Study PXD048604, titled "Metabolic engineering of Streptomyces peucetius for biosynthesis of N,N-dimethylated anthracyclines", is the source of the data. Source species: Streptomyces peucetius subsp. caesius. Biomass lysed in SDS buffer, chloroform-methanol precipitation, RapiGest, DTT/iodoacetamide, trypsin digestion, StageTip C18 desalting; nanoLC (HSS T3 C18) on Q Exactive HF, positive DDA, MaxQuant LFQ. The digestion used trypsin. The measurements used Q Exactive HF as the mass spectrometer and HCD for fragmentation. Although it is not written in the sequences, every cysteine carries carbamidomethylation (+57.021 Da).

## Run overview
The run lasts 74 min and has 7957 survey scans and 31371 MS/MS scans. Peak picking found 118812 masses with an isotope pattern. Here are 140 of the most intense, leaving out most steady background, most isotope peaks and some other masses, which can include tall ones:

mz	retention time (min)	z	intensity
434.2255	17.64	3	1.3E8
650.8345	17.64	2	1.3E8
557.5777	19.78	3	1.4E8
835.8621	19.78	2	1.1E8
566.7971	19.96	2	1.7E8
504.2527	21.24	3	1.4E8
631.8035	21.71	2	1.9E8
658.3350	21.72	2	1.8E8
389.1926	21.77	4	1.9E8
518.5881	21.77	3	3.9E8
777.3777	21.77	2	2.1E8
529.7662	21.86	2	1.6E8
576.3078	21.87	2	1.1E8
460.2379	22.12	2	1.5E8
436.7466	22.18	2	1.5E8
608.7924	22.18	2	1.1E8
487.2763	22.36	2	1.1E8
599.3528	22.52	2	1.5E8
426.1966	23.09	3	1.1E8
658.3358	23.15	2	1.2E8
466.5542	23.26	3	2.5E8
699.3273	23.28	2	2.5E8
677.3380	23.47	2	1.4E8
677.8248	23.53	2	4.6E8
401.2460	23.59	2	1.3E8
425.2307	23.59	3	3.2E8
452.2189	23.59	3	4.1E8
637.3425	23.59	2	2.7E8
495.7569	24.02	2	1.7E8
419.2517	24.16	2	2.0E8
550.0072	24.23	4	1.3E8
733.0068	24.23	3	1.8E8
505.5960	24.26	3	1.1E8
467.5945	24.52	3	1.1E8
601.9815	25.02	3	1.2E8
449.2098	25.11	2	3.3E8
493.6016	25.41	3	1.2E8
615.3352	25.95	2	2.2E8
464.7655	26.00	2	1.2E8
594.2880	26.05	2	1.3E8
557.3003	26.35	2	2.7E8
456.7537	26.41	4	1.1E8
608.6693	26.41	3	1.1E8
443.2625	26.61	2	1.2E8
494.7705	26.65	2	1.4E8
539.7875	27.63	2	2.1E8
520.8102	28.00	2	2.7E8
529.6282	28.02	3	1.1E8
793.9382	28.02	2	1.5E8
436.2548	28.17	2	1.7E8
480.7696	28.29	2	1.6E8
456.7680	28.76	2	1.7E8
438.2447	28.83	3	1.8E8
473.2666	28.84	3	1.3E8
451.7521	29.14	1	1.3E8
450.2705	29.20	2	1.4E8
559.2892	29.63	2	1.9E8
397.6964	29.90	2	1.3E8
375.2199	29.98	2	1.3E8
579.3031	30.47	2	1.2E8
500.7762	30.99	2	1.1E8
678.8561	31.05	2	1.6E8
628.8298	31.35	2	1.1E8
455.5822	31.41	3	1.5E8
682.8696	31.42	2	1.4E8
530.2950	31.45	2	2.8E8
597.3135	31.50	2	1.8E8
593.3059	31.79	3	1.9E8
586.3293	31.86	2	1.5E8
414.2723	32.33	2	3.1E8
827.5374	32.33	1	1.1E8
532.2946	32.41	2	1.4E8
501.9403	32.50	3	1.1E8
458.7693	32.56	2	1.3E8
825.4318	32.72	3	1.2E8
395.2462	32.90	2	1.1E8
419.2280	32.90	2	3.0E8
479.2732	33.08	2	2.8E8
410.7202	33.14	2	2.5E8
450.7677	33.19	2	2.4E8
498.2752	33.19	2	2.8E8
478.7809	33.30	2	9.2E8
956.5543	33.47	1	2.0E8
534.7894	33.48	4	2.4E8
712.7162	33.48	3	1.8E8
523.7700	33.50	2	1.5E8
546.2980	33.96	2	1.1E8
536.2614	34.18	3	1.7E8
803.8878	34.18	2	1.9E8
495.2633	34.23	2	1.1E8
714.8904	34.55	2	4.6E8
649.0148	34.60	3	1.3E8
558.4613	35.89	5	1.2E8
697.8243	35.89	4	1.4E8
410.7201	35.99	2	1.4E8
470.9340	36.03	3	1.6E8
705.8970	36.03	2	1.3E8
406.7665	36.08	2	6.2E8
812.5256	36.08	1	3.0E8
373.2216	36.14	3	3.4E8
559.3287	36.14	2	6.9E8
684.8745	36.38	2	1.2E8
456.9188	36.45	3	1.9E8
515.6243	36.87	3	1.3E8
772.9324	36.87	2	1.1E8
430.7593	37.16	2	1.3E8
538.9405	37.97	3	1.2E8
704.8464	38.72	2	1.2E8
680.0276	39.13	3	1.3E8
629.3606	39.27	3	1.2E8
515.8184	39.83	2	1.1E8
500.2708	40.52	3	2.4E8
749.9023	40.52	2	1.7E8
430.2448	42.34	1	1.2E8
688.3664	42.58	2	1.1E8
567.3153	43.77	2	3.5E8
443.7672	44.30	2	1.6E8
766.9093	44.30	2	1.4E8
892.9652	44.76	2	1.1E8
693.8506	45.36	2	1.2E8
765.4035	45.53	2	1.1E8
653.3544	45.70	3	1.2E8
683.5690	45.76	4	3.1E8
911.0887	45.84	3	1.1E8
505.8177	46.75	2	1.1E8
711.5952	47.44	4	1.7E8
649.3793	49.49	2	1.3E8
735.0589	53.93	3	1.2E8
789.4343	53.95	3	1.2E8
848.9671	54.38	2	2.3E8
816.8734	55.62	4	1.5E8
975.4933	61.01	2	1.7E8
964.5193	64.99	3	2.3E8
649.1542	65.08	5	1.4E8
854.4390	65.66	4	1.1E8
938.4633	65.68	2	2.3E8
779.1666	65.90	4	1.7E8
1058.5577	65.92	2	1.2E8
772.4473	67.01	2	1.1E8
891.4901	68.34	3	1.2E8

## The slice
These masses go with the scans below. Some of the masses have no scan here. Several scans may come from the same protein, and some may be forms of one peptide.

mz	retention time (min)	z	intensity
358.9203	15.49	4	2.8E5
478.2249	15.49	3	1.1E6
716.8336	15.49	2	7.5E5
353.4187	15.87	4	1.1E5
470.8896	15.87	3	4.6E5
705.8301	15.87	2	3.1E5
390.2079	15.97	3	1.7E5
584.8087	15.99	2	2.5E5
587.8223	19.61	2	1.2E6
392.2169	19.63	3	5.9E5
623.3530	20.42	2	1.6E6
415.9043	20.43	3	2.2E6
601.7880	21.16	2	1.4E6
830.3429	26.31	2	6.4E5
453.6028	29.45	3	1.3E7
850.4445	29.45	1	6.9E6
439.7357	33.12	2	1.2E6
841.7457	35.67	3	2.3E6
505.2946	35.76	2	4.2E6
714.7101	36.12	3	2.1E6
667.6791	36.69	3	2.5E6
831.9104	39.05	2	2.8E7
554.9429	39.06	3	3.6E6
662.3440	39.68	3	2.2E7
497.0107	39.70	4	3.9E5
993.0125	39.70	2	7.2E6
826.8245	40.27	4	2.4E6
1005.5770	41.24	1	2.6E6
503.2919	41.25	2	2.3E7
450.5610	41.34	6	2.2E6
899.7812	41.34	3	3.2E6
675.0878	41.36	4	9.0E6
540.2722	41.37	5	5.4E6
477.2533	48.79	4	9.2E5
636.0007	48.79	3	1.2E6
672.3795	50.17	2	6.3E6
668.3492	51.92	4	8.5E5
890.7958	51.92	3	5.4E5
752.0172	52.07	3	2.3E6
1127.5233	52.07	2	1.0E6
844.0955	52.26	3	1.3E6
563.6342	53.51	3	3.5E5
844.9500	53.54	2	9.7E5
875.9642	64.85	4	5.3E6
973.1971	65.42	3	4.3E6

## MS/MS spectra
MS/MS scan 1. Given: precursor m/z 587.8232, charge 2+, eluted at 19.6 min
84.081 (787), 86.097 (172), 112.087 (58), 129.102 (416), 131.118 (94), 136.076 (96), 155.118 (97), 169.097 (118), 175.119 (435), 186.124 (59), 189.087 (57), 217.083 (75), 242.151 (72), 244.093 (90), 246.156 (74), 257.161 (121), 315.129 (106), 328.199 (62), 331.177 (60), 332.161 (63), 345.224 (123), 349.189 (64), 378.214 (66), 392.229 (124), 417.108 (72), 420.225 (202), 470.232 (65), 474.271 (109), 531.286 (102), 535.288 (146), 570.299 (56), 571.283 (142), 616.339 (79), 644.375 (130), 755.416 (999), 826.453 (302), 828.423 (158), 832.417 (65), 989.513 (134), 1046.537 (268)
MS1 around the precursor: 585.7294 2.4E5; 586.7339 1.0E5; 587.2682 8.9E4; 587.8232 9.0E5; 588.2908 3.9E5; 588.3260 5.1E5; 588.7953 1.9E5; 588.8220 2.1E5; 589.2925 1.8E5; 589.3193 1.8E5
Ion assignments:
m/z 84.081: imm K-NH3
m/z 112.087: imm R-NH3
m/z 136.076: imm Y
m/z 169.097: b2-NH3
m/z 175.119: y1
m/z 186.124: b2
m/z 331.177: b3-H2O
m/z 332.161: b3-NH3
m/z 349.189: b3
m/z 378.214: y7^2
m/z 392.229: a4
m/z 420.225: b4
m/z 570.299: b6-H2O
m/z 571.283: b6-NH3
m/z 755.416: y7
m/z 826.453: y8
m/z 989.513: y9
m/z 1046.537: y10
Best hit: KGYAPAVQGQR, 0.99

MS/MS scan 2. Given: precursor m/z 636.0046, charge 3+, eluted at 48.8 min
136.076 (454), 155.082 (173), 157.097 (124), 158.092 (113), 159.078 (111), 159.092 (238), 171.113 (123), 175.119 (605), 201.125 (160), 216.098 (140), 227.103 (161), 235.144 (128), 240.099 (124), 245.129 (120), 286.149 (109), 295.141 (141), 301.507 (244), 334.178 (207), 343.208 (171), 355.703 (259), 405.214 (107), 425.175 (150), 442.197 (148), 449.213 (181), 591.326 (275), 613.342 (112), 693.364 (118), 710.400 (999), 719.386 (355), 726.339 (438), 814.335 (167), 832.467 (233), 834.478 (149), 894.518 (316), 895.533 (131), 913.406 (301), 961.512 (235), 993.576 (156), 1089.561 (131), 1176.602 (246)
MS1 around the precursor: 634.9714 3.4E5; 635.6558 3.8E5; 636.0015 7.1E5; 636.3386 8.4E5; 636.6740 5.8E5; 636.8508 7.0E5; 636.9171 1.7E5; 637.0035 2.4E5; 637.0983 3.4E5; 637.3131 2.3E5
Ion assignments:
m/z 136.076: imm Y
m/z 158.092: y1-NH3
m/z 159.078: b2
m/z 171.113: int VA
m/z 175.119: y1
m/z 227.103: int EP
m/z 245.129: int PF
m/z 355.703: y5^2
m/z 425.175: b4
m/z 613.342: y4
m/z 693.364: y5-NH3
m/z 710.400: y5
m/z 814.335: b7
m/z 894.518: y7
m/z 913.406: b8
m/z 993.576: y8
Best hit: GTHEPYEVVALPFYKR, 0.99

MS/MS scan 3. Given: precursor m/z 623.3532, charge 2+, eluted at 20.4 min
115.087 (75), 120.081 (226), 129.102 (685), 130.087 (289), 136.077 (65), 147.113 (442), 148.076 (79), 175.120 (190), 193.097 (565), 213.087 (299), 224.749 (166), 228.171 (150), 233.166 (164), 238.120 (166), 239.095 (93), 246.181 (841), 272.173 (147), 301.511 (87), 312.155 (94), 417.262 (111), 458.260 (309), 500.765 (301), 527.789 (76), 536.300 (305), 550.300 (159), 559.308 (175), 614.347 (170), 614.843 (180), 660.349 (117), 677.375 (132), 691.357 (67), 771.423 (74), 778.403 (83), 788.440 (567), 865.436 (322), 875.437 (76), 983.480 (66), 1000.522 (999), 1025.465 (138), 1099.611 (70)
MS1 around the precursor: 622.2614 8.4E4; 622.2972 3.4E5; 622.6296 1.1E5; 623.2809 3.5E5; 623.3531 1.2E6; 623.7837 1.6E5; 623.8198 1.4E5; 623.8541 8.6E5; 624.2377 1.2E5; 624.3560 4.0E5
Ion assignments:
m/z 120.081: imm F
m/z 129.102: y1-H2O
m/z 130.087: y1-NH3
m/z 147.113: y1
m/z 213.087: int PD
m/z 228.171: y2-H2O
m/z 233.166: a2
m/z 246.181: y2
m/z 312.155: int PDV
m/z 417.262: b3
m/z 458.260: y4
m/z 500.765: b8^2
m/z 550.300: b9^2
m/z 614.347: parent-H2O^2
m/z 614.843: parent-NH3^2
m/z 660.349: b5
m/z 771.423: b6-NH3
m/z 788.440: b6
m/z 1000.522: b8
Best hit: FLRENKPDVK, 0.99

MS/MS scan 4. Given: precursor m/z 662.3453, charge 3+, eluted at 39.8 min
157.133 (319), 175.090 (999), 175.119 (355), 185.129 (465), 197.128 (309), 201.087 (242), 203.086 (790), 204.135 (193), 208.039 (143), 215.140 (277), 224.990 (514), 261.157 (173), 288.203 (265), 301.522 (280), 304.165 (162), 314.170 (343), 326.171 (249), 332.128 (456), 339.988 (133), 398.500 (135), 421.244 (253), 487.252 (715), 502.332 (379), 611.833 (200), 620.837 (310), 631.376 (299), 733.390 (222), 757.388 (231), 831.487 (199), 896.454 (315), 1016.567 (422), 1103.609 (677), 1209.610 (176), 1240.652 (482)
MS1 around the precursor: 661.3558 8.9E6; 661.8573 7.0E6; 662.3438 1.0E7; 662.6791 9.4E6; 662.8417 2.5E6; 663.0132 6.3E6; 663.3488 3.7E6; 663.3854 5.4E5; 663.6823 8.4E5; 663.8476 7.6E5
Ion assignments:
m/z 175.090: a2
m/z 175.119: y1
m/z 197.128: int IT-H2O
m/z 201.087: int AE
m/z 203.086: b2
m/z 215.140: int IT
m/z 288.203: y2
m/z 314.170: int AEI
m/z 332.128: b3
m/z 502.332: y4
m/z 611.833: y11-H2O^2
m/z 620.837: y11^2
m/z 631.376: y5
m/z 831.487: y7
m/z 1016.567: y9
m/z 1103.609: y10
m/z 1240.652: y11
Best hit: MAEITAQHSGQTVETIIR, 0.99

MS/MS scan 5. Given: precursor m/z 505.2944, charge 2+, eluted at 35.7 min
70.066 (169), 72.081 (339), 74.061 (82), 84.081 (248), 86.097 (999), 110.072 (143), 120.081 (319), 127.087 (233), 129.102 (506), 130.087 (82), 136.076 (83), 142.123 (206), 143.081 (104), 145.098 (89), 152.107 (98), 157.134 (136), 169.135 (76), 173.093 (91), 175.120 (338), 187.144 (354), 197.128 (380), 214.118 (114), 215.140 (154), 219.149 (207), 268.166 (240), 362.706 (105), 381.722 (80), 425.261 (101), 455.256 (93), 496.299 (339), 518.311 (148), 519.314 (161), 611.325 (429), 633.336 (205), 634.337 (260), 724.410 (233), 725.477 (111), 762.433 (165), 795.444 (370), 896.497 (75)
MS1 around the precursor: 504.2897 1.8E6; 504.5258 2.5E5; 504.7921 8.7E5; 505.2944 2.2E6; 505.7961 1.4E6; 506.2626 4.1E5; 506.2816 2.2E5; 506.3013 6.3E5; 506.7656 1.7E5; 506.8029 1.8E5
Ion assignments:
m/z 74.061: imm T
m/z 86.097: imm L/I
m/z 110.072: imm H
m/z 145.098: int TA-CO
m/z 173.093: int TA
m/z 175.120: y1
m/z 187.144: a2
m/z 197.128: b2-H2O
m/z 215.140: b2
m/z 268.166: b3-H2O
m/z 362.706: y6^2
m/z 425.261: y3
m/z 496.299: y4
m/z 611.325: y5
m/z 724.410: y6
m/z 795.444: y7
m/z 896.497: y8
Best hit: LTALDALHR, 0.99

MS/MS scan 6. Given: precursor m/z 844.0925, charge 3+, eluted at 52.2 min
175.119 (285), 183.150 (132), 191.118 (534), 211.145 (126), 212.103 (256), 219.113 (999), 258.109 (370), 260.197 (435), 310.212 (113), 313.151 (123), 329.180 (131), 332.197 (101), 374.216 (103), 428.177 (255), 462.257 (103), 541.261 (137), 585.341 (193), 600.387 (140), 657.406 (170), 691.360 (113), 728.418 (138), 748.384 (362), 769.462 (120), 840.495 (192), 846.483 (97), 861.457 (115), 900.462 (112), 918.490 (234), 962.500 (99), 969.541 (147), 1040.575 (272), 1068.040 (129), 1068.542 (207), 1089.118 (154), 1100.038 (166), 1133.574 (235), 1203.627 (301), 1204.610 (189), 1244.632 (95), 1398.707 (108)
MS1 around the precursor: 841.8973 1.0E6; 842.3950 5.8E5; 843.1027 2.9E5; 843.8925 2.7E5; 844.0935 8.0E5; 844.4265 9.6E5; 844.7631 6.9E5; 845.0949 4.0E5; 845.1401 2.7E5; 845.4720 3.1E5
Ion assignments:
m/z 183.150: int LP-CO
m/z 191.118: a2
m/z 211.145: int LP
m/z 212.103: int PN
m/z 219.113: b2
m/z 260.197: y2
m/z 313.151: int PNT
m/z 329.180: int SAGL
m/z 332.197: b3
m/z 428.177: int PNTD
m/z 462.257: y4
m/z 541.261: int PNTDI
m/z 691.360: y7
m/z 748.384: y8
m/z 918.490: y10
m/z 1068.040: y22-CH4SO^2
m/z 1068.542: y22-CH4SO^2 M+1
m/z 1100.038: y22^2
m/z 1133.574: y13
m/z 1398.707: y15
Best hit: FALPNTDILM[Oxidation]HQGSAGLGGTASDIK, 0.90

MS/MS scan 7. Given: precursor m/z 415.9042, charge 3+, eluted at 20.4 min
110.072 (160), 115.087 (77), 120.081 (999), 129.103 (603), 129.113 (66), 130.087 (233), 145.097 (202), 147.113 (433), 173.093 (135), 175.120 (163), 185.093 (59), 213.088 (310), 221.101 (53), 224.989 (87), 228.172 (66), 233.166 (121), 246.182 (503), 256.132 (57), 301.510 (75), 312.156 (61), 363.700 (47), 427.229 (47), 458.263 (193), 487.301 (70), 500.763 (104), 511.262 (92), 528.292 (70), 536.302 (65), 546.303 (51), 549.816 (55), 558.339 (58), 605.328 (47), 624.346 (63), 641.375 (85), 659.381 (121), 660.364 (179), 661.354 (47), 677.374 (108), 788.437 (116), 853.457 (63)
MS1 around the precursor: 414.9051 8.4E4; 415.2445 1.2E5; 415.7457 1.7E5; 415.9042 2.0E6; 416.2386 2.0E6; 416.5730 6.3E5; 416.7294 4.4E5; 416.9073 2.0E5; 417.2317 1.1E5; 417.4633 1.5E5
The same neutral mass as scan 3, at another charge and at about the same time. Recurring here: that scan's b6, b8^2, y1, y2 and y4.
Ion assignments:
m/z 120.081: imm F
m/z 129.103: y1-H2O
m/z 129.113: imm R
m/z 130.087: y1-NH3
m/z 147.113: y1
m/z 185.093: int PD-CO
m/z 213.088: int PD
m/z 228.172: y2-H2O
m/z 233.166: a2
m/z 246.182: y2
m/z 312.156: int PDV
m/z 458.263: y4
m/z 500.763: b8^2
m/z 528.292: b4-H2O
m/z 546.303: b4
m/z 549.816: y9^2
m/z 788.437: b6
Best hit: FLRENKPDVK, 0.99

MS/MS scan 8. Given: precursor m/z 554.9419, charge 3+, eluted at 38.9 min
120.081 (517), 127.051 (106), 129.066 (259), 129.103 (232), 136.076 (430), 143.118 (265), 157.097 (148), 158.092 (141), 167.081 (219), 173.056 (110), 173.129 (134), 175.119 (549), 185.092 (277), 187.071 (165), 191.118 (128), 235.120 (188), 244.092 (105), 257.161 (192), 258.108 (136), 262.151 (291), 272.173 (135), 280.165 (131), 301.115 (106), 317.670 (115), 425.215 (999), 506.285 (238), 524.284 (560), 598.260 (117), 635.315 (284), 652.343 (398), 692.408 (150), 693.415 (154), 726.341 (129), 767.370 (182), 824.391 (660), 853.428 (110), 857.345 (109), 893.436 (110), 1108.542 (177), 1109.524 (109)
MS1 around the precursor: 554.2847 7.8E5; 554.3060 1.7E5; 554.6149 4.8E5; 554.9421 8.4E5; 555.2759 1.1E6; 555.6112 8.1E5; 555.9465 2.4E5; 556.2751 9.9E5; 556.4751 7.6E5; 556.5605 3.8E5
Ion assignments:
m/z 129.066: b2
m/z 136.076: imm Y
m/z 157.097: int PS-CO
m/z 158.092: y1-NH3
m/z 167.081: int PS-H2O
m/z 173.056: int GD
m/z 175.119: y1
m/z 185.092: int PS
m/z 187.071: int GE
m/z 244.092: int DQ
m/z 258.108: b3
m/z 262.151: y2
m/z 301.115: int GDQ
m/z 317.670: y5-H2O^2
m/z 425.215: y3
m/z 524.284: y4
m/z 635.315: y5-NH3
m/z 652.343: y5
m/z 726.341: b9
m/z 767.370: y6
m/z 824.391: y7
m/z 1108.542: y11
Best hit: AGEPSIGGGLGDQVYSR, 0.99

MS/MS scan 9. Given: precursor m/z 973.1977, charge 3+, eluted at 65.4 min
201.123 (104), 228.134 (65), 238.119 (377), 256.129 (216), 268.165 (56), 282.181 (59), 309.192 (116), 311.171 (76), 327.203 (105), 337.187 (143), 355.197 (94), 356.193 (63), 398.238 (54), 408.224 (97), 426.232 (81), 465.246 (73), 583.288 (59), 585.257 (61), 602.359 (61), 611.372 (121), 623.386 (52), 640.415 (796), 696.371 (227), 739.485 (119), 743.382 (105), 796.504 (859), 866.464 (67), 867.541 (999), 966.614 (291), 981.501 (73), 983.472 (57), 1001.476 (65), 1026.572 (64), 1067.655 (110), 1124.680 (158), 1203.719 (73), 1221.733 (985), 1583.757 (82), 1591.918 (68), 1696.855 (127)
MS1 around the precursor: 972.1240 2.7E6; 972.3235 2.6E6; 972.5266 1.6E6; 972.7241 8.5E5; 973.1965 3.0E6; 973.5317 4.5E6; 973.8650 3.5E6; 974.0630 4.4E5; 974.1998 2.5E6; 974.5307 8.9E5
Ion assignments:
m/z 201.123: b2
m/z 228.134: int VAG
m/z 238.119: int PGT-H2O
m/z 256.129: int PGT
m/z 268.165: int GLP
m/z 282.181: int PAL
m/z 327.203: int VAGV
m/z 355.197: int PGTV
m/z 426.232: int PGTVA
m/z 585.257: b6-H2O
m/z 602.359: y13-H2O^2
m/z 611.372: y13^2
m/z 623.386: y6-NH3
m/z 640.415: y6
m/z 739.485: y7
m/z 796.504: y8
m/z 867.541: y9
m/z 966.614: y10
m/z 983.472: b10-H2O
m/z 1001.476: b10
m/z 1067.655: y11
m/z 1124.680: y12
m/z 1203.719: y13-H2O
m/z 1221.733: y13
m/z 1583.757: b15
m/z 1696.855: b16
Best hit: SLTDADLDGLKYYAGLPGTVAGVPALIAR, 0.90

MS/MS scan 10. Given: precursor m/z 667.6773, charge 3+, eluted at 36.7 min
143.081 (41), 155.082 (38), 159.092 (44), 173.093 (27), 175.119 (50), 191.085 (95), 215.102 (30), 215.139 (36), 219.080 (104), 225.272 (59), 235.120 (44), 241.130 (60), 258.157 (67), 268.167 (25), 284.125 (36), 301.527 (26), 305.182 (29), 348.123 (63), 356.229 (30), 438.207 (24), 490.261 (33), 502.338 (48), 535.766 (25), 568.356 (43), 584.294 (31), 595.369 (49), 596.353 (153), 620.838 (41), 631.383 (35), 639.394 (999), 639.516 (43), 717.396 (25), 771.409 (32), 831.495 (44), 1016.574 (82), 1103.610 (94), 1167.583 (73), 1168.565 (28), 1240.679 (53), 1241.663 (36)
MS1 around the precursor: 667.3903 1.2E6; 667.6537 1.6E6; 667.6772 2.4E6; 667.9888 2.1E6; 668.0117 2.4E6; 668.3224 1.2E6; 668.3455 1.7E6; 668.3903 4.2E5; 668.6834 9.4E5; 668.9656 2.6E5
Relative to scan 4, the neutral mass is about 16.00 Da heavier. Recurring here: scan 4's y1, y4, y5, y7, y9, y10, y11 and y11^2. Moved by the same mass: that scan's b2 to 219.080, b3 to 348.123.
Ion assignments:
m/z 155.082: b2-CH4SO
m/z 175.119: y1
m/z 191.085: a2
m/z 219.080: b2
m/z 284.125: b3-CH4SO
m/z 348.123: b3
m/z 438.207: int TAQH
m/z 502.338: y4
m/z 620.838: y11^2
m/z 631.383: y5
m/z 831.495: y7
m/z 1016.574: y9
m/z 1103.610: y10
m/z 1240.679: y11
Best hit: M[Oxidation]AEITAQHSGQTVETIIR, 0.99

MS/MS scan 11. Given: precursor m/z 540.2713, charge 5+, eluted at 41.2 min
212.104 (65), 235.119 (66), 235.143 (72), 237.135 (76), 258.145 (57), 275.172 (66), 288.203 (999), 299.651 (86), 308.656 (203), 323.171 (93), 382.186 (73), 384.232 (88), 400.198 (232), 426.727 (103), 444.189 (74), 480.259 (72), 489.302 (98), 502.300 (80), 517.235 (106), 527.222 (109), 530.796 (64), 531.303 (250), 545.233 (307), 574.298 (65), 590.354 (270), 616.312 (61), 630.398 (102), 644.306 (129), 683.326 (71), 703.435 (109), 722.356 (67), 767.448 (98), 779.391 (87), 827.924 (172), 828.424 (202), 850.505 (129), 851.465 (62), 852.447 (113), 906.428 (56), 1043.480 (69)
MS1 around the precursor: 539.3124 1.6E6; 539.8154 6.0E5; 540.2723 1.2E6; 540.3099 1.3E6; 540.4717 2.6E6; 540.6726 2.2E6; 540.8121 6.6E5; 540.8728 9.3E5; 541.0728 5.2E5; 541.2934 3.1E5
Ion assignments:
m/z 235.119: int HP
m/z 237.135: int VH
m/z 288.203: y2
m/z 323.171: int PPQ
m/z 384.232: y6^2
m/z 400.198: int YVH
m/z 444.189: b4
m/z 480.259: int DHKV
m/z 502.300: y4
m/z 517.235: a5
m/z 527.222: b5-H2O
m/z 545.233: b5
m/z 630.398: y5
m/z 644.306: b6
m/z 683.326: b12^2
m/z 722.356: y11-NH3^2
m/z 767.448: y6
m/z 779.391: y12^2
m/z 827.924: y13^2
m/z 828.424: y13^2 M+1
m/z 906.428: b8
m/z 1043.480: b9
Best hit: DGRDTVYVHPPQWYTDHKVDLR, 0.99

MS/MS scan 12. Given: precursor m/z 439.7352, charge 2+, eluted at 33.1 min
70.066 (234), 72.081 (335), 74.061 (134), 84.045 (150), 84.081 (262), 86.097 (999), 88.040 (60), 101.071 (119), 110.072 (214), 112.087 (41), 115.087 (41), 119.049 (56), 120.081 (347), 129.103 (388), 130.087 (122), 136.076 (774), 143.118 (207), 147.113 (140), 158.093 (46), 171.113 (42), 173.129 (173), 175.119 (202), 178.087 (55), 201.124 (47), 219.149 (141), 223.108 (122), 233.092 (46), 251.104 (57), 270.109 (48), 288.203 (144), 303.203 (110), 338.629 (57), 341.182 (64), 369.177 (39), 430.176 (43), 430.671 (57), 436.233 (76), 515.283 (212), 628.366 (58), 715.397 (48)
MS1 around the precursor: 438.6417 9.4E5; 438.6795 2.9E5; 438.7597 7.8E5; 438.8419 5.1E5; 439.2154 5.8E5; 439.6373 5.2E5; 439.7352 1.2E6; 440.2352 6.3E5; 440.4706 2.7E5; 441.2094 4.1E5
Ion assignments:
m/z 70.066: imm P
m/z 72.081: imm V
m/z 84.081: imm K-NH3
m/z 86.097: imm L/I
m/z 88.040: imm D
m/z 129.103: y1-H2O
m/z 130.087: y1-NH3
m/z 136.076: imm Y
m/z 147.113: y1
m/z 173.129: int SL-CO
m/z 201.124: int SL
m/z 223.108: a2
m/z 233.092: b2-H2O
m/z 251.104: b2
m/z 270.109: int PDG
m/z 303.203: y3
m/z 369.177: int PDGV
m/z 515.283: y5
m/z 628.366: y6
m/z 715.397: y7
Best hit: YSLPDGVK, 0.99

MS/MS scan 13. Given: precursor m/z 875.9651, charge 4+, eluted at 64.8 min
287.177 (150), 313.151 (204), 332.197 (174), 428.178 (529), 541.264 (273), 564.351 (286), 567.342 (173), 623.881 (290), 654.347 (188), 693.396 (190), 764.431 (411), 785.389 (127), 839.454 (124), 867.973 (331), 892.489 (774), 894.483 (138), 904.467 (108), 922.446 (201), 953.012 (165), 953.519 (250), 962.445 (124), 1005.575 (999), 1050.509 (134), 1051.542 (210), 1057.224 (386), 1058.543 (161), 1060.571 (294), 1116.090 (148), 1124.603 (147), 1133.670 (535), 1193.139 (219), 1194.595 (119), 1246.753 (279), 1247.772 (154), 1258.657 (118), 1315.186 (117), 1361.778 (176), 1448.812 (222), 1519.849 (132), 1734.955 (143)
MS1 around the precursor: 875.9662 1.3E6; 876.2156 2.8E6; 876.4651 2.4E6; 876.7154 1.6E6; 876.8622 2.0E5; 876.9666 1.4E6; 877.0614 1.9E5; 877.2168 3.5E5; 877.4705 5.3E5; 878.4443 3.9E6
Ion assignments:
m/z 313.151: int PNT
m/z 332.197: b3
m/z 428.178: int PNTD
m/z 541.264: int PNTDI
m/z 564.351: y4
m/z 567.342: y9^2
m/z 623.881: y10^2
m/z 654.347: int PNTDIL
m/z 693.396: y5
m/z 764.431: y6
m/z 867.973: y16^2
m/z 892.489: y7
m/z 1005.575: y8
m/z 1057.224: y30^3
m/z 1060.571: y21^2
m/z 1116.090: y22-NH3^2
m/z 1124.603: y22^2
m/z 1133.670: y9
m/z 1193.139: y23^2
m/z 1246.753: y10
m/z 1258.657: y24^2
m/z 1315.186: y25^2
m/z 1361.778: y11
m/z 1448.812: y12
m/z 1519.849: y13
m/z 1734.955: y16
Best hit: FALPNTDILMHQGSAGLGGTASDIKIQAEYLLR, 0.99

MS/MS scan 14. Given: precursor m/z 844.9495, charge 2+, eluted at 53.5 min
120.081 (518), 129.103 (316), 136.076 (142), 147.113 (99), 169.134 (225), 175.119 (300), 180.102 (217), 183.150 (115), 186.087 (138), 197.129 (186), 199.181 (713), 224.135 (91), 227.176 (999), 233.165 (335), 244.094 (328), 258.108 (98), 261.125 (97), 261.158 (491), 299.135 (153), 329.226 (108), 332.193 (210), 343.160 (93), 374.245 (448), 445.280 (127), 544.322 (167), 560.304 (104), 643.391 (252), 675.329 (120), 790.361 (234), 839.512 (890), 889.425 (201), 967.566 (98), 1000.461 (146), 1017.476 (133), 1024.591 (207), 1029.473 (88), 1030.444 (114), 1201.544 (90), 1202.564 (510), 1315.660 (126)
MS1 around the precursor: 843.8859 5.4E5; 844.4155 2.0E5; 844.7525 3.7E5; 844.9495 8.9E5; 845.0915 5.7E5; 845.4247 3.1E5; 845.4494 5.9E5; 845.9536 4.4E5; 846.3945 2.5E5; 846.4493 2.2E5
Ion assignments:
m/z 120.081: imm F
m/z 129.103: y1-H2O
m/z 147.113: y1
m/z 186.087: int GQ
m/z 199.181: a2
m/z 227.176: b2
m/z 261.158: y2
m/z 332.193: y3
m/z 343.160: int QVD
m/z 374.245: b3
m/z 445.280: y4
m/z 560.304: y5
m/z 675.329: y6
m/z 790.361: y7
m/z 889.425: y8
m/z 1000.461: y9-NH3
m/z 1017.476: y9
m/z 1202.564: y11
m/z 1315.660: y12
Best hit: IIFLGQQVDDDIANK, 0.99

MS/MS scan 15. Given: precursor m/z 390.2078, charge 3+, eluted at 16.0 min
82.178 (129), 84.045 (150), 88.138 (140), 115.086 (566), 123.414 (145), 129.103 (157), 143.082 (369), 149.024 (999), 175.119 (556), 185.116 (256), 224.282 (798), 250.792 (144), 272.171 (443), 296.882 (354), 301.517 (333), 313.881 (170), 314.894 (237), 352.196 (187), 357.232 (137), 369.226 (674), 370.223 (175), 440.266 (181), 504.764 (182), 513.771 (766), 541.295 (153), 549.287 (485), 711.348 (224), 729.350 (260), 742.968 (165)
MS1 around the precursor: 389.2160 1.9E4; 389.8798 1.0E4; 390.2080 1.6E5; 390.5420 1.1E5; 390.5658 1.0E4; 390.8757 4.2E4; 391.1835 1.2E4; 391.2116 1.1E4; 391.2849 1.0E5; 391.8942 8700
Ion assignments:
m/z 84.045: imm E-H2O
m/z 115.086: a2
m/z 143.082: b2
m/z 175.119: y1
m/z 185.116: y3^2
m/z 272.171: y2
m/z 352.196: y3-NH3
m/z 369.226: y3
m/z 440.266: y4
m/z 504.764: y9-H2O^2
m/z 513.771: y9^2
m/z 549.287: y10^2
m/z 711.348: b7-H2O
m/z 729.350: b7
Best hit: AAERAETAPPR, 0.99

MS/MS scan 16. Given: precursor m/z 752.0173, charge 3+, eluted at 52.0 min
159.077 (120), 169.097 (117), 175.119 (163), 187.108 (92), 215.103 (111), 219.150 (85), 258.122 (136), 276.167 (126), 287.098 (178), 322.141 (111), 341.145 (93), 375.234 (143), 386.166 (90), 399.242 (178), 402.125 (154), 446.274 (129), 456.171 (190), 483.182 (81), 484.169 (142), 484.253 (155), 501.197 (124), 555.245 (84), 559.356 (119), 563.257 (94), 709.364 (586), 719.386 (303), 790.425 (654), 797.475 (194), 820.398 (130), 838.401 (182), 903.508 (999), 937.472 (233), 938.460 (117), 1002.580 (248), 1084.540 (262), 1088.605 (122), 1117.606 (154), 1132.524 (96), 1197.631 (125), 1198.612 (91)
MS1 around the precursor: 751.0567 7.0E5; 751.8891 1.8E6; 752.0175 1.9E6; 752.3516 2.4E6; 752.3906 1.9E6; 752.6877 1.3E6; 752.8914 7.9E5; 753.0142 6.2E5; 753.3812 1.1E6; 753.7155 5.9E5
Ion assignments:
m/z 159.077: b2
m/z 322.141: b3
m/z 484.253: y4
m/z 563.257: int PQHAE
m/z 709.364: y6
m/z 820.398: y7-H2O
m/z 838.401: y7
m/z 937.472: y8
m/z 1084.540: y9
m/z 1197.631: y10
Best hit: TGYTGEDGFELFVEPQHAEK, 0.90

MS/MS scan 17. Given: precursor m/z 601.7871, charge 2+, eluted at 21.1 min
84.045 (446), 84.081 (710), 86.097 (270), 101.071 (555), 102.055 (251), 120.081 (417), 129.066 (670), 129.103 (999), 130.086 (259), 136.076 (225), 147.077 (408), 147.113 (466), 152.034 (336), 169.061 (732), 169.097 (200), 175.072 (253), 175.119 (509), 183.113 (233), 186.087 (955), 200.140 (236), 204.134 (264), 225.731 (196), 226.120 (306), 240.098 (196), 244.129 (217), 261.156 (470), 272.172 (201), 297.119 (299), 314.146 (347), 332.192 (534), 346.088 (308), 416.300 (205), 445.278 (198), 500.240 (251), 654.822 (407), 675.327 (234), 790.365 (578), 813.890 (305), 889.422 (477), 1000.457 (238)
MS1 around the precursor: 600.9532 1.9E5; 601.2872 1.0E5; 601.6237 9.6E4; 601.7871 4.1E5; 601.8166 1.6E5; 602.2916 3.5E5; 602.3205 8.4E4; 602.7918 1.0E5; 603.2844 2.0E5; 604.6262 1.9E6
Against scan 14, this peptide measures about 486.32 Da lighter. Recurring here: scan 14's y1, y2, y3, y4, y6, y7 and y8.
Ion assignments:
m/z 84.045: imm Q-NH3
m/z 84.081: imm K-NH3
m/z 86.097: imm L/I
m/z 101.071: imm Q
m/z 129.103: y1-H2O
m/z 130.086: y1-NH3
m/z 147.113: y1
m/z 169.061: b2-NH3
m/z 186.087: b2
m/z 244.129: y2-NH3
m/z 261.156: y2
m/z 297.119: b3-NH3
m/z 314.146: b3
m/z 332.192: y3
m/z 346.088: int DDD
m/z 445.278: y4
m/z 500.240: y9-H2O^2
m/z 675.327: y6
m/z 790.365: y7
m/z 889.422: y8
m/z 1000.457: y9-NH3
Best hit: GQQVDDDIANK, 0.99

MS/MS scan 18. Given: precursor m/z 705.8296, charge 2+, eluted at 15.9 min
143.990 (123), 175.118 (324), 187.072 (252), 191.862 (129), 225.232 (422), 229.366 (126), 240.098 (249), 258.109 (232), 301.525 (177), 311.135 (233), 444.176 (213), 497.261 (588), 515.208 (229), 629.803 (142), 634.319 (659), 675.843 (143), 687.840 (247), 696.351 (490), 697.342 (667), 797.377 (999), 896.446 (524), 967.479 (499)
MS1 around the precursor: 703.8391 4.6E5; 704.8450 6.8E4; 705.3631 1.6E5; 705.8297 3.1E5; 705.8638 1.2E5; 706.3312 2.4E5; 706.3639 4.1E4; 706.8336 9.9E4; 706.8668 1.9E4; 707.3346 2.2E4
Ion assignments:
m/z 175.118: y1
m/z 187.072: b2
m/z 240.098: int EQ-H2O
m/z 258.109: int EQ
m/z 444.176: b4
m/z 497.261: y4
m/z 515.208: b5
m/z 634.319: y5
m/z 797.377: y6
m/z 896.446: y7
m/z 967.479: y8
Best hit: ADEQAVYHGHQR, 0.99

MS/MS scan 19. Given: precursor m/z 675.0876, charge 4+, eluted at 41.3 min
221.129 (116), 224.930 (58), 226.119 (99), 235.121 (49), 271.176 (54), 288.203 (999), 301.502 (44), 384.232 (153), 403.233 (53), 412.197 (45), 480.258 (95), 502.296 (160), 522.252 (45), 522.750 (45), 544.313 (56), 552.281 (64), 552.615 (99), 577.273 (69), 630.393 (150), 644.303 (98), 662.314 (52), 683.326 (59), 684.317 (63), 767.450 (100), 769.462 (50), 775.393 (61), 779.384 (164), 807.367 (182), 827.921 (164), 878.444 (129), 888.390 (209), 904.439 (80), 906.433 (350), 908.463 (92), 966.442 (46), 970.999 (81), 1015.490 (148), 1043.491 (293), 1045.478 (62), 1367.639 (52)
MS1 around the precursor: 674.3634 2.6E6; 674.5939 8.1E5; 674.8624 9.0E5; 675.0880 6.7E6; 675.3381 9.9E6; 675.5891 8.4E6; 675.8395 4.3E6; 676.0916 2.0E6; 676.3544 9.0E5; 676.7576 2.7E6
Same neutral mass as scan 11, in a different charge state and at about the same time. Shared peaks include scan 11's b12^2, y2, y4, y5, y6, y6^2, y12^2 and y13^2.
Ion assignments:
m/z 226.119: int PQ
m/z 235.121: int HP
m/z 271.176: y2-NH3
m/z 288.203: y2
m/z 384.232: y6^2
m/z 403.233: y3
m/z 412.197: int PQW
m/z 480.258: int DHKV
m/z 502.296: y4
m/z 522.252: b9^2
m/z 522.750: b9^2 M+1
m/z 552.281: y13^3
m/z 552.615: y13^3 M+1
m/z 630.393: y5
m/z 644.303: b6
m/z 683.326: b12^2
m/z 767.450: y6
m/z 779.384: y12^2
m/z 807.367: b7
m/z 827.921: y13^2
m/z 906.433: b8
m/z 1015.490: a9
m/z 1043.491: b9
Best hit: DGRDTVYVHPPQWYTDHKVDLR, 0.99

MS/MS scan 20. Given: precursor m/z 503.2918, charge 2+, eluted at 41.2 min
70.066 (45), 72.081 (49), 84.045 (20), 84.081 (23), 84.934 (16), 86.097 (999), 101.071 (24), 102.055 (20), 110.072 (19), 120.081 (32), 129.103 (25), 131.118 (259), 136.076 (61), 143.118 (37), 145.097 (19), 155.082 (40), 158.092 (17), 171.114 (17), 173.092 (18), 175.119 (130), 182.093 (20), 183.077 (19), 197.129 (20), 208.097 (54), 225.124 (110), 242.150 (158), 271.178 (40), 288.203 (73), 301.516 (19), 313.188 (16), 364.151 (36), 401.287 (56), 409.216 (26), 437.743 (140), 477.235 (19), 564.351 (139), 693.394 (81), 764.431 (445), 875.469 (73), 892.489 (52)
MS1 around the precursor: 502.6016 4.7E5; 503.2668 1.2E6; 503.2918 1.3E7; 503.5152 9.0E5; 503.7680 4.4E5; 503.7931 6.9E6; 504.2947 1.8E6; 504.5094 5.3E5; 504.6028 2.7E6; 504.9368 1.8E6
Compared with scan 13, the neutral mass is about 2495.26 Da lighter. Recurring here: that scan's y4, y5, y6 and y7.
Ion assignments:
m/z 84.045: imm E-H2O
m/z 86.097: imm L/I
m/z 101.071: imm Q
m/z 102.055: imm E
m/z 136.076: imm Y
m/z 158.092: y1-NH3
m/z 175.119: y1
m/z 225.124: b2-NH3
m/z 242.150: b2
m/z 271.178: y2-NH3
m/z 288.203: y2
m/z 313.188: b3
m/z 364.151: int AEY
m/z 401.287: y3
m/z 437.743: y7-H2O^2
m/z 477.235: int AEYL
m/z 564.351: y4
m/z 693.394: y5
m/z 764.431: y6
m/z 875.469: y7-NH3
m/z 892.489: y7
Best hit: IQAEYLLR, 0.99

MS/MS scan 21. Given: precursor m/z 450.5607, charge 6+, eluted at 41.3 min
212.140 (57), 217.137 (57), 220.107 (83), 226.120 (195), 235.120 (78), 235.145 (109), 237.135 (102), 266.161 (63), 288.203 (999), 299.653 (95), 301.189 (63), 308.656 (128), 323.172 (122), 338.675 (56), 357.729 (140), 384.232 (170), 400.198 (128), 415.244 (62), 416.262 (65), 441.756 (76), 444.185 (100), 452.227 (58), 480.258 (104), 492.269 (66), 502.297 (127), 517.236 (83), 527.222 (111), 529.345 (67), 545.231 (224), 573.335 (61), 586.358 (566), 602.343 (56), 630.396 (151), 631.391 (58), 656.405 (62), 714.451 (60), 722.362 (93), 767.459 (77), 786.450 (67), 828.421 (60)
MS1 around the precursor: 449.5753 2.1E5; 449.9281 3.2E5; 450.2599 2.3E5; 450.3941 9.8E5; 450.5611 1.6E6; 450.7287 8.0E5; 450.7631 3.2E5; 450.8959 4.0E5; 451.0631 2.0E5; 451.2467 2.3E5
Ion assignments:
m/z 226.120: int PQ
m/z 235.120: int HP
m/z 237.135: int VH
m/z 266.161: int HK
m/z 288.203: y2
m/z 323.172: int PPQ
m/z 384.232: y6^2
m/z 400.198: int YVH
m/z 444.185: b4
m/z 480.258: int DHKV
m/z 492.269: y8^2
m/z 502.297: y4
m/z 517.236: a5
m/z 527.222: b5-H2O
m/z 545.231: b5
m/z 630.396: y5
m/z 722.362: y11-NH3^2
m/z 767.459: y6
Best hit: DGRDTVYVHPPQWYTDHKVDLR picked at isotope +1, 0.90

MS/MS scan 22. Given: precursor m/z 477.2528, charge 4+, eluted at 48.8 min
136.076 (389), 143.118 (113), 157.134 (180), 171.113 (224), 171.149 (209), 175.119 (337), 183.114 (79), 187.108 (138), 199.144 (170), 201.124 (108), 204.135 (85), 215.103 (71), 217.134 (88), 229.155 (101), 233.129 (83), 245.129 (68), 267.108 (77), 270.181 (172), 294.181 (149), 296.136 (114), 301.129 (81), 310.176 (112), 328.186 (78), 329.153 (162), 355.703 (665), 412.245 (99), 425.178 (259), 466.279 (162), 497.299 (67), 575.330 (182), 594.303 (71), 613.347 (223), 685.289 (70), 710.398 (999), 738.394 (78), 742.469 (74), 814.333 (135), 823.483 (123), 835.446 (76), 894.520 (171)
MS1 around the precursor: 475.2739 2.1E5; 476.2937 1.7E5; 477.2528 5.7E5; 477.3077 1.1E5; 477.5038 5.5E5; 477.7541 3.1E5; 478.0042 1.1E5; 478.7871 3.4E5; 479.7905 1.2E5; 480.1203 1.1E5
Same neutral mass as scan 2, at another charge and at about the same time. The peaks in common include that scan's b4, b7, y1, y4, y5, y5^2 and y7.
Ion assignments:
m/z 136.076: imm Y
m/z 143.118: int VA-CO
m/z 171.113: int VA
m/z 171.149: int VV-CO
m/z 175.119: y1
m/z 199.144: int VV
m/z 217.134: int PF-CO
m/z 245.129: int PF
m/z 267.108: int HE
m/z 270.181: int VVA
m/z 296.136: b3
m/z 310.176: int EVV-H2O
m/z 328.186: int EVV
m/z 355.703: y5^2
m/z 412.245: y6^2
m/z 425.178: b4
m/z 466.279: y3
m/z 497.299: y8^2
m/z 613.347: y4
m/z 685.289: b6
m/z 710.398: y5
m/z 814.333: b7
m/z 823.483: y6
m/z 894.520: y7
Best hit: GTHEPYEVVALPFYKR, 0.99

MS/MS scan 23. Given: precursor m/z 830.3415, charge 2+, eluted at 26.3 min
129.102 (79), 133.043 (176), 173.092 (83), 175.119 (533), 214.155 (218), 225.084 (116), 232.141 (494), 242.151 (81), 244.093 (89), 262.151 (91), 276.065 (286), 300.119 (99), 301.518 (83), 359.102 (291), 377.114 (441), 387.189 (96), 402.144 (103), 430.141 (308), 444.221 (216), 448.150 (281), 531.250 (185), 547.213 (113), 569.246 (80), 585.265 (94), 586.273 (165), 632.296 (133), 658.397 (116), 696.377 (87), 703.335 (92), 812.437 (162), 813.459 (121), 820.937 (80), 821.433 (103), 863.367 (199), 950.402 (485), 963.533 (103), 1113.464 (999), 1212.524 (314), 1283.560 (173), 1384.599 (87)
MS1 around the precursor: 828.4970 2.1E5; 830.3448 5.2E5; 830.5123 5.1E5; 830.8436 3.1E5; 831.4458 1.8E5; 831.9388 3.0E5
Ion assignments:
m/z 133.043: a1
m/z 173.092: int TA
m/z 175.119: y1
m/z 232.141: y2
m/z 276.065: b2
m/z 300.119: int SPD
m/z 359.102: b3-H2O
m/z 377.114: b3
m/z 387.189: int DTAV
m/z 430.141: b4-H2O
m/z 444.221: y4
m/z 448.150: b4
m/z 531.250: y5
m/z 547.213: b5
m/z 632.296: y6
m/z 703.335: y7
m/z 863.367: y8
m/z 950.402: y9
m/z 1113.464: y10
m/z 1212.524: y11
m/z 1283.560: y12
m/z 1384.599: y13
Best hit: CDTAVYSCATSPDGR, 0.99

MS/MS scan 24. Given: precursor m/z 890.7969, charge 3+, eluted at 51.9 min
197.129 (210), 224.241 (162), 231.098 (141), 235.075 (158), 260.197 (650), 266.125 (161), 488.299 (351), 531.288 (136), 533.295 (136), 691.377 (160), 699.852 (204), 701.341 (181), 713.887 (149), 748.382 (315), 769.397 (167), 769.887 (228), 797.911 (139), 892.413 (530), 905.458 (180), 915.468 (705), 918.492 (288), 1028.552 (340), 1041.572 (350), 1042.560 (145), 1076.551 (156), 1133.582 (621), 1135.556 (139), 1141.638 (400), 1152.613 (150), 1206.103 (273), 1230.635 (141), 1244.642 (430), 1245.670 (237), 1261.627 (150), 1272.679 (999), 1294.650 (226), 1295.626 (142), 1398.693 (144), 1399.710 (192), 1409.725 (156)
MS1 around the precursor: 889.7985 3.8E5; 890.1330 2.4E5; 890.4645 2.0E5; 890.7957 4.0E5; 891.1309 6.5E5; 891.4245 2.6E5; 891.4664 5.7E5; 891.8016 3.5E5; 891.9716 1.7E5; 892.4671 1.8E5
Compared with scan 6, this peptide measures about 140.11 Da heavier. The peaks in common include that scan's y2, y8, y10, y13 and y15.
Ion assignments:
m/z 260.197: y2
m/z 266.125: int HQ
m/z 488.299: b4
m/z 533.295: y5
m/z 699.852: y15^2
m/z 748.382: y8
m/z 769.397: b13^2
m/z 797.911: b14^2
m/z 905.458: b17^2
m/z 915.468: b8
m/z 918.492: y10
m/z 1028.552: b9
m/z 1076.551: y12
m/z 1133.582: y13
m/z 1141.638: b10
m/z 1206.103: b24^2
m/z 1261.627: y14
m/z 1272.679: b11
m/z 1398.693: y15
m/z 1409.725: b12
Best hit: RFALPNTDILMHQGSAGLGGTASDIK, 0.99

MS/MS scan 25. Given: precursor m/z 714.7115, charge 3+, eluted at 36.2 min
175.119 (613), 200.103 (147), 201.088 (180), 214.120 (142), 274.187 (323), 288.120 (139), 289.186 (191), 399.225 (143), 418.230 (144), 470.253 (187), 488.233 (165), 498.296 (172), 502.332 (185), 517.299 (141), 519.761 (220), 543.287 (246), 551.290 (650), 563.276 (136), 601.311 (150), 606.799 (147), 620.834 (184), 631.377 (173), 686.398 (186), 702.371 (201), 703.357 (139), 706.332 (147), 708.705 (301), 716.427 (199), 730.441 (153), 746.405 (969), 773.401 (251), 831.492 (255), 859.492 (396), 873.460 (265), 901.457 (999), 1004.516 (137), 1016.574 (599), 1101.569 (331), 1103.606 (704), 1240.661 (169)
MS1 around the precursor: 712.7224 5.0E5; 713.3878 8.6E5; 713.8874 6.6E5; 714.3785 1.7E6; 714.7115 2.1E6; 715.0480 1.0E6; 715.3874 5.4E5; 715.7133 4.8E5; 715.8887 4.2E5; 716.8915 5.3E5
Ion assignments:
m/z 175.119: y1
m/z 200.103: int AQ
m/z 201.088: int AE
m/z 488.233: b4
m/z 502.332: y4
m/z 519.761: b9^2
m/z 563.276: b10^2
m/z 601.311: b5
m/z 620.834: y11^2
m/z 631.377: y5
m/z 702.371: b6
m/z 706.332: b13^2
m/z 708.705: parent-NH3^3
m/z 730.441: y6
m/z 773.401: b7
m/z 831.492: y7
m/z 873.460: a8
m/z 901.457: b8
m/z 1016.574: y9
m/z 1103.606: y10
m/z 1240.661: y11
Best hit: RMAEITAQHSGQTVETIIR picked at isotope +1, 0.99

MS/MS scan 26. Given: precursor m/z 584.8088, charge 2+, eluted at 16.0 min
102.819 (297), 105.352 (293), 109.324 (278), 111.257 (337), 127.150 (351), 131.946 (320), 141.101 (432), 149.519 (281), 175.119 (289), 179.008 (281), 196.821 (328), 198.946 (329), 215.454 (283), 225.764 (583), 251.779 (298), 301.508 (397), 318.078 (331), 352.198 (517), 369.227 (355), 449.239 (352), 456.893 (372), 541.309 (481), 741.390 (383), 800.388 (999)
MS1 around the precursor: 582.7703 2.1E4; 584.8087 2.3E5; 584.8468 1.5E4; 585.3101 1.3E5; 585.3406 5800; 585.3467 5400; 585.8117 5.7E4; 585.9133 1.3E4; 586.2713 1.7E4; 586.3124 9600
Ion assignments:
m/z 175.119: y1
m/z 352.198: y3-NH3
m/z 369.227: y3
m/z 541.309: y5
m/z 741.390: y7
m/z 800.388: b8
Best hit: AAERAETAPPR, 0.90

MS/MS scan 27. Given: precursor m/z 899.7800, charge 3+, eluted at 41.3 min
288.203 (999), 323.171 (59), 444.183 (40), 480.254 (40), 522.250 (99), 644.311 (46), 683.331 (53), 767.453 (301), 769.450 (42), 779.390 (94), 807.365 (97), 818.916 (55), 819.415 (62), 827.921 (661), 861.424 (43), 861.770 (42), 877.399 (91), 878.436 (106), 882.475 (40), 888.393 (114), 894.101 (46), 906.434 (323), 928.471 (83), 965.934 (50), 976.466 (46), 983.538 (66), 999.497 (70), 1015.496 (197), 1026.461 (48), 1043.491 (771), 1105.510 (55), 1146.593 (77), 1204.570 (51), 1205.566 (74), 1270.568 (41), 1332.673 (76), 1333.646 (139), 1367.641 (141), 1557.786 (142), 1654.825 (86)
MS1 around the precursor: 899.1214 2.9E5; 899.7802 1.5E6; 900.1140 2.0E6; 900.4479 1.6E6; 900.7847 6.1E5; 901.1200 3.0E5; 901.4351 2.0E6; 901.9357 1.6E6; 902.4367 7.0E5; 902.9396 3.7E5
The same neutral mass as scan 11, at another charge and at about the same time. The peaks in common include that scan's b4, b8, b9, b12^2, y2, y6, y12^2 and y13^2.
Ion assignments:
m/z 288.203: y2
m/z 323.171: int PPQ
m/z 444.183: b4
m/z 480.254: int DHKV
m/z 522.250: b9^2
m/z 683.331: b12^2
m/z 767.453: y6
m/z 779.390: y12^2
m/z 807.365: b7
m/z 818.916: y13-H2O^2
m/z 819.415: y13-NH3^2
m/z 827.921: y13^2
m/z 878.436: a8
m/z 882.475: y7
m/z 894.101: parent-NH3^3
m/z 906.434: b8
m/z 965.934: b16^2
m/z 983.538: y8
m/z 1015.496: a9
m/z 1026.461: b9-NH3
m/z 1043.491: b9
m/z 1146.593: y9
m/z 1205.566: b20^2
m/z 1332.673: y10
m/z 1557.786: y12
m/z 1654.825: y13
Best hit: DGRDTVYVHPPQWYTDHKVDLR, 0.99

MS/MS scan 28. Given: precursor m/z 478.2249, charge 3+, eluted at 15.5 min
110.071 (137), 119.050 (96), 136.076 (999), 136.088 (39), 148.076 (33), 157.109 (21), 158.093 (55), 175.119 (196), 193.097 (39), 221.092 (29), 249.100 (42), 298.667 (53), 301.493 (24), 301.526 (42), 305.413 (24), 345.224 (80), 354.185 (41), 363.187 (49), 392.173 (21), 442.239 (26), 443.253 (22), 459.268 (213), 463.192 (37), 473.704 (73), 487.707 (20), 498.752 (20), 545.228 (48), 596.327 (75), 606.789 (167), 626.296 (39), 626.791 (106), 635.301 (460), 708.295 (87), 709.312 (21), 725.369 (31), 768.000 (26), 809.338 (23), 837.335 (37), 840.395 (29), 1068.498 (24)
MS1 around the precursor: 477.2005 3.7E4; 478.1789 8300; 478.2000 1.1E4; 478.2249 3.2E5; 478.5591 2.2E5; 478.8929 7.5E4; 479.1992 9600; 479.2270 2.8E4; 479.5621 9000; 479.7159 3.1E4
Ion assignments:
m/z 110.071: imm H
m/z 136.076: imm Y
m/z 157.109: y1-H2O
m/z 158.093: y1-NH3
m/z 175.119: y1
m/z 193.097: a2
m/z 221.092: b2
m/z 298.667: y5^2
m/z 345.224: y3
m/z 354.185: y6-H2O^2
m/z 363.187: y6^2
m/z 442.239: y4-NH3
m/z 459.268: y4
m/z 487.707: b8^2
m/z 498.752: y8^2
m/z 596.327: y5
m/z 606.789: y10^2
m/z 626.296: y11-H2O^2
m/z 626.791: y11-NH3^2
m/z 635.301: y11^2
m/z 708.295: b6
m/z 725.369: y6
m/z 809.338: a7
m/z 837.335: b7
m/z 840.395: y7
Best hit: YGSERDEHNAVR, 0.99

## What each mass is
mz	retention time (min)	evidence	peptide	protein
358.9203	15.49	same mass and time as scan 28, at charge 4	YGSERDEHNAVR	gcvT
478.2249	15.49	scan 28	YGSERDEHNAVR	gcvT
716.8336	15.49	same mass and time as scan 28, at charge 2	YGSERDEHNAVR	gcvT
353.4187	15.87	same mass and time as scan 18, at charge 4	ADEQAVYHGHQR	WGR domain-containing protein (A0ABY6IBW6)
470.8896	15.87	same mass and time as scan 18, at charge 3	ADEQAVYHGHQR	WGR domain-containing protein (A0ABY6IBW6)
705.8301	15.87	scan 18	ADEQAVYHGHQR	WGR domain-containing protein (A0ABY6IBW6)
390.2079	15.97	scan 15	AAERAETAPPR	gcvT
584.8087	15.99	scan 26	AAERAETAPPR	gcvT
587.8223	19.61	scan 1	KGYAPAVQGQR	WGR domain-containing protein (A0ABY6IBW6)
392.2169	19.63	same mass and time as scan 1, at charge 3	KGYAPAVQGQR	WGR domain-containing protein (A0ABY6IBW6)
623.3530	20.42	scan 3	FLRENKPDVK	-
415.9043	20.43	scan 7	FLRENKPDVK	-
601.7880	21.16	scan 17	GQQVDDDIANK	clpP
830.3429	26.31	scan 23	CDTAVYSCATSPDGR	WGR domain-containing protein (A0ABY6IBW6)
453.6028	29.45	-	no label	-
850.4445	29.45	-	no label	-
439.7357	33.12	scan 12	YSLPDGVK	WGR domain-containing protein (A0ABY6IBW6)
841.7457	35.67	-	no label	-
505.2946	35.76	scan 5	LTALDALHR	gcvT
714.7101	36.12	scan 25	RMAEITAQHSGQTVETIIR picked at isotope +1	clpP
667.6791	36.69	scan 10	M[Oxidation]AEITAQHSGQTVETIIR	clpP
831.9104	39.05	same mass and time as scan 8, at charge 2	AGEPSIGGGLGDQVYSR	clpP
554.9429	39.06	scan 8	AGEPSIGGGLGDQVYSR	clpP
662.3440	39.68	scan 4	MAEITAQHSGQTVETIIR	clpP
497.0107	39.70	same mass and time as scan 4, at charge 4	MAEITAQHSGQTVETIIR	clpP
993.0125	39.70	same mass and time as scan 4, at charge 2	MAEITAQHSGQTVETIIR	clpP
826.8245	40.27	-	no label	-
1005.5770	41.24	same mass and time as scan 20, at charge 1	IQAEYLLR	clpP
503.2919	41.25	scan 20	IQAEYLLR	clpP
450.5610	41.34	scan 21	DGRDTVYVHPPQWYTDHKVDLR picked at isotope +1	-
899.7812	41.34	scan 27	DGRDTVYVHPPQWYTDHKVDLR	-
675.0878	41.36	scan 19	DGRDTVYVHPPQWYTDHKVDLR	-
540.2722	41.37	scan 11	DGRDTVYVHPPQWYTDHKVDLR	-
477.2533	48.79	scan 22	GTHEPYEVVALPFYKR	gcvT
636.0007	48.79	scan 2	GTHEPYEVVALPFYKR	gcvT
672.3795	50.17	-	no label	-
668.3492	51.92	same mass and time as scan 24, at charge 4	RFALPNTDILMHQGSAGLGGTASDIK	clpP
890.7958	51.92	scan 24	RFALPNTDILMHQGSAGLGGTASDIK	clpP
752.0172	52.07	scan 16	TGYTGEDGFELFVEPQHAEK	gcvT
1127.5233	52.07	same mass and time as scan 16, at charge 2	TGYTGEDGFELFVEPQHAEK	gcvT
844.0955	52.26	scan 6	FALPNTDILM[Oxidation]HQGSAGLGGTASDIK	clpP
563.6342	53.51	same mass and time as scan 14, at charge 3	IIFLGQQVDDDIANK	clpP
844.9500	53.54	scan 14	IIFLGQQVDDDIANK	clpP
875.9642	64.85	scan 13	FALPNTDILMHQGSAGLGGTASDIKIQAEYLLR	clpP
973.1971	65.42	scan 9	SLTDADLDGLKYYAGLPGTVAGVPALIAR	gcvT

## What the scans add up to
- Scans 1, 12, 18 and 23: 4 peptides of WGR domain-containing protein (OGH68_25390, A0ABY6IBW6). These scans cover residues 68-78, 143-150, 232-243 and 300-314 of its 479 residues.
- Scans 2, 5, 9, 15, 16, 22, 26 and 28: 6 peptides of Aminomethyltransferase (gcvT, A0ABY6IFS1). These scans cover residues 7-15, 33-44, 161-209, 279-289 and 354-369 of its 371 residues.
- Scans 4, 6, 8, 10, 13, 14, 17, 20, 24 and 25: 9 peptides of ATP-dependent Clp protease proteolytic subunit (clpP, A0ABY6IHH4). These scans cover residues 5-21, 27-41, 109-142 and 146-164 of its 201 residues.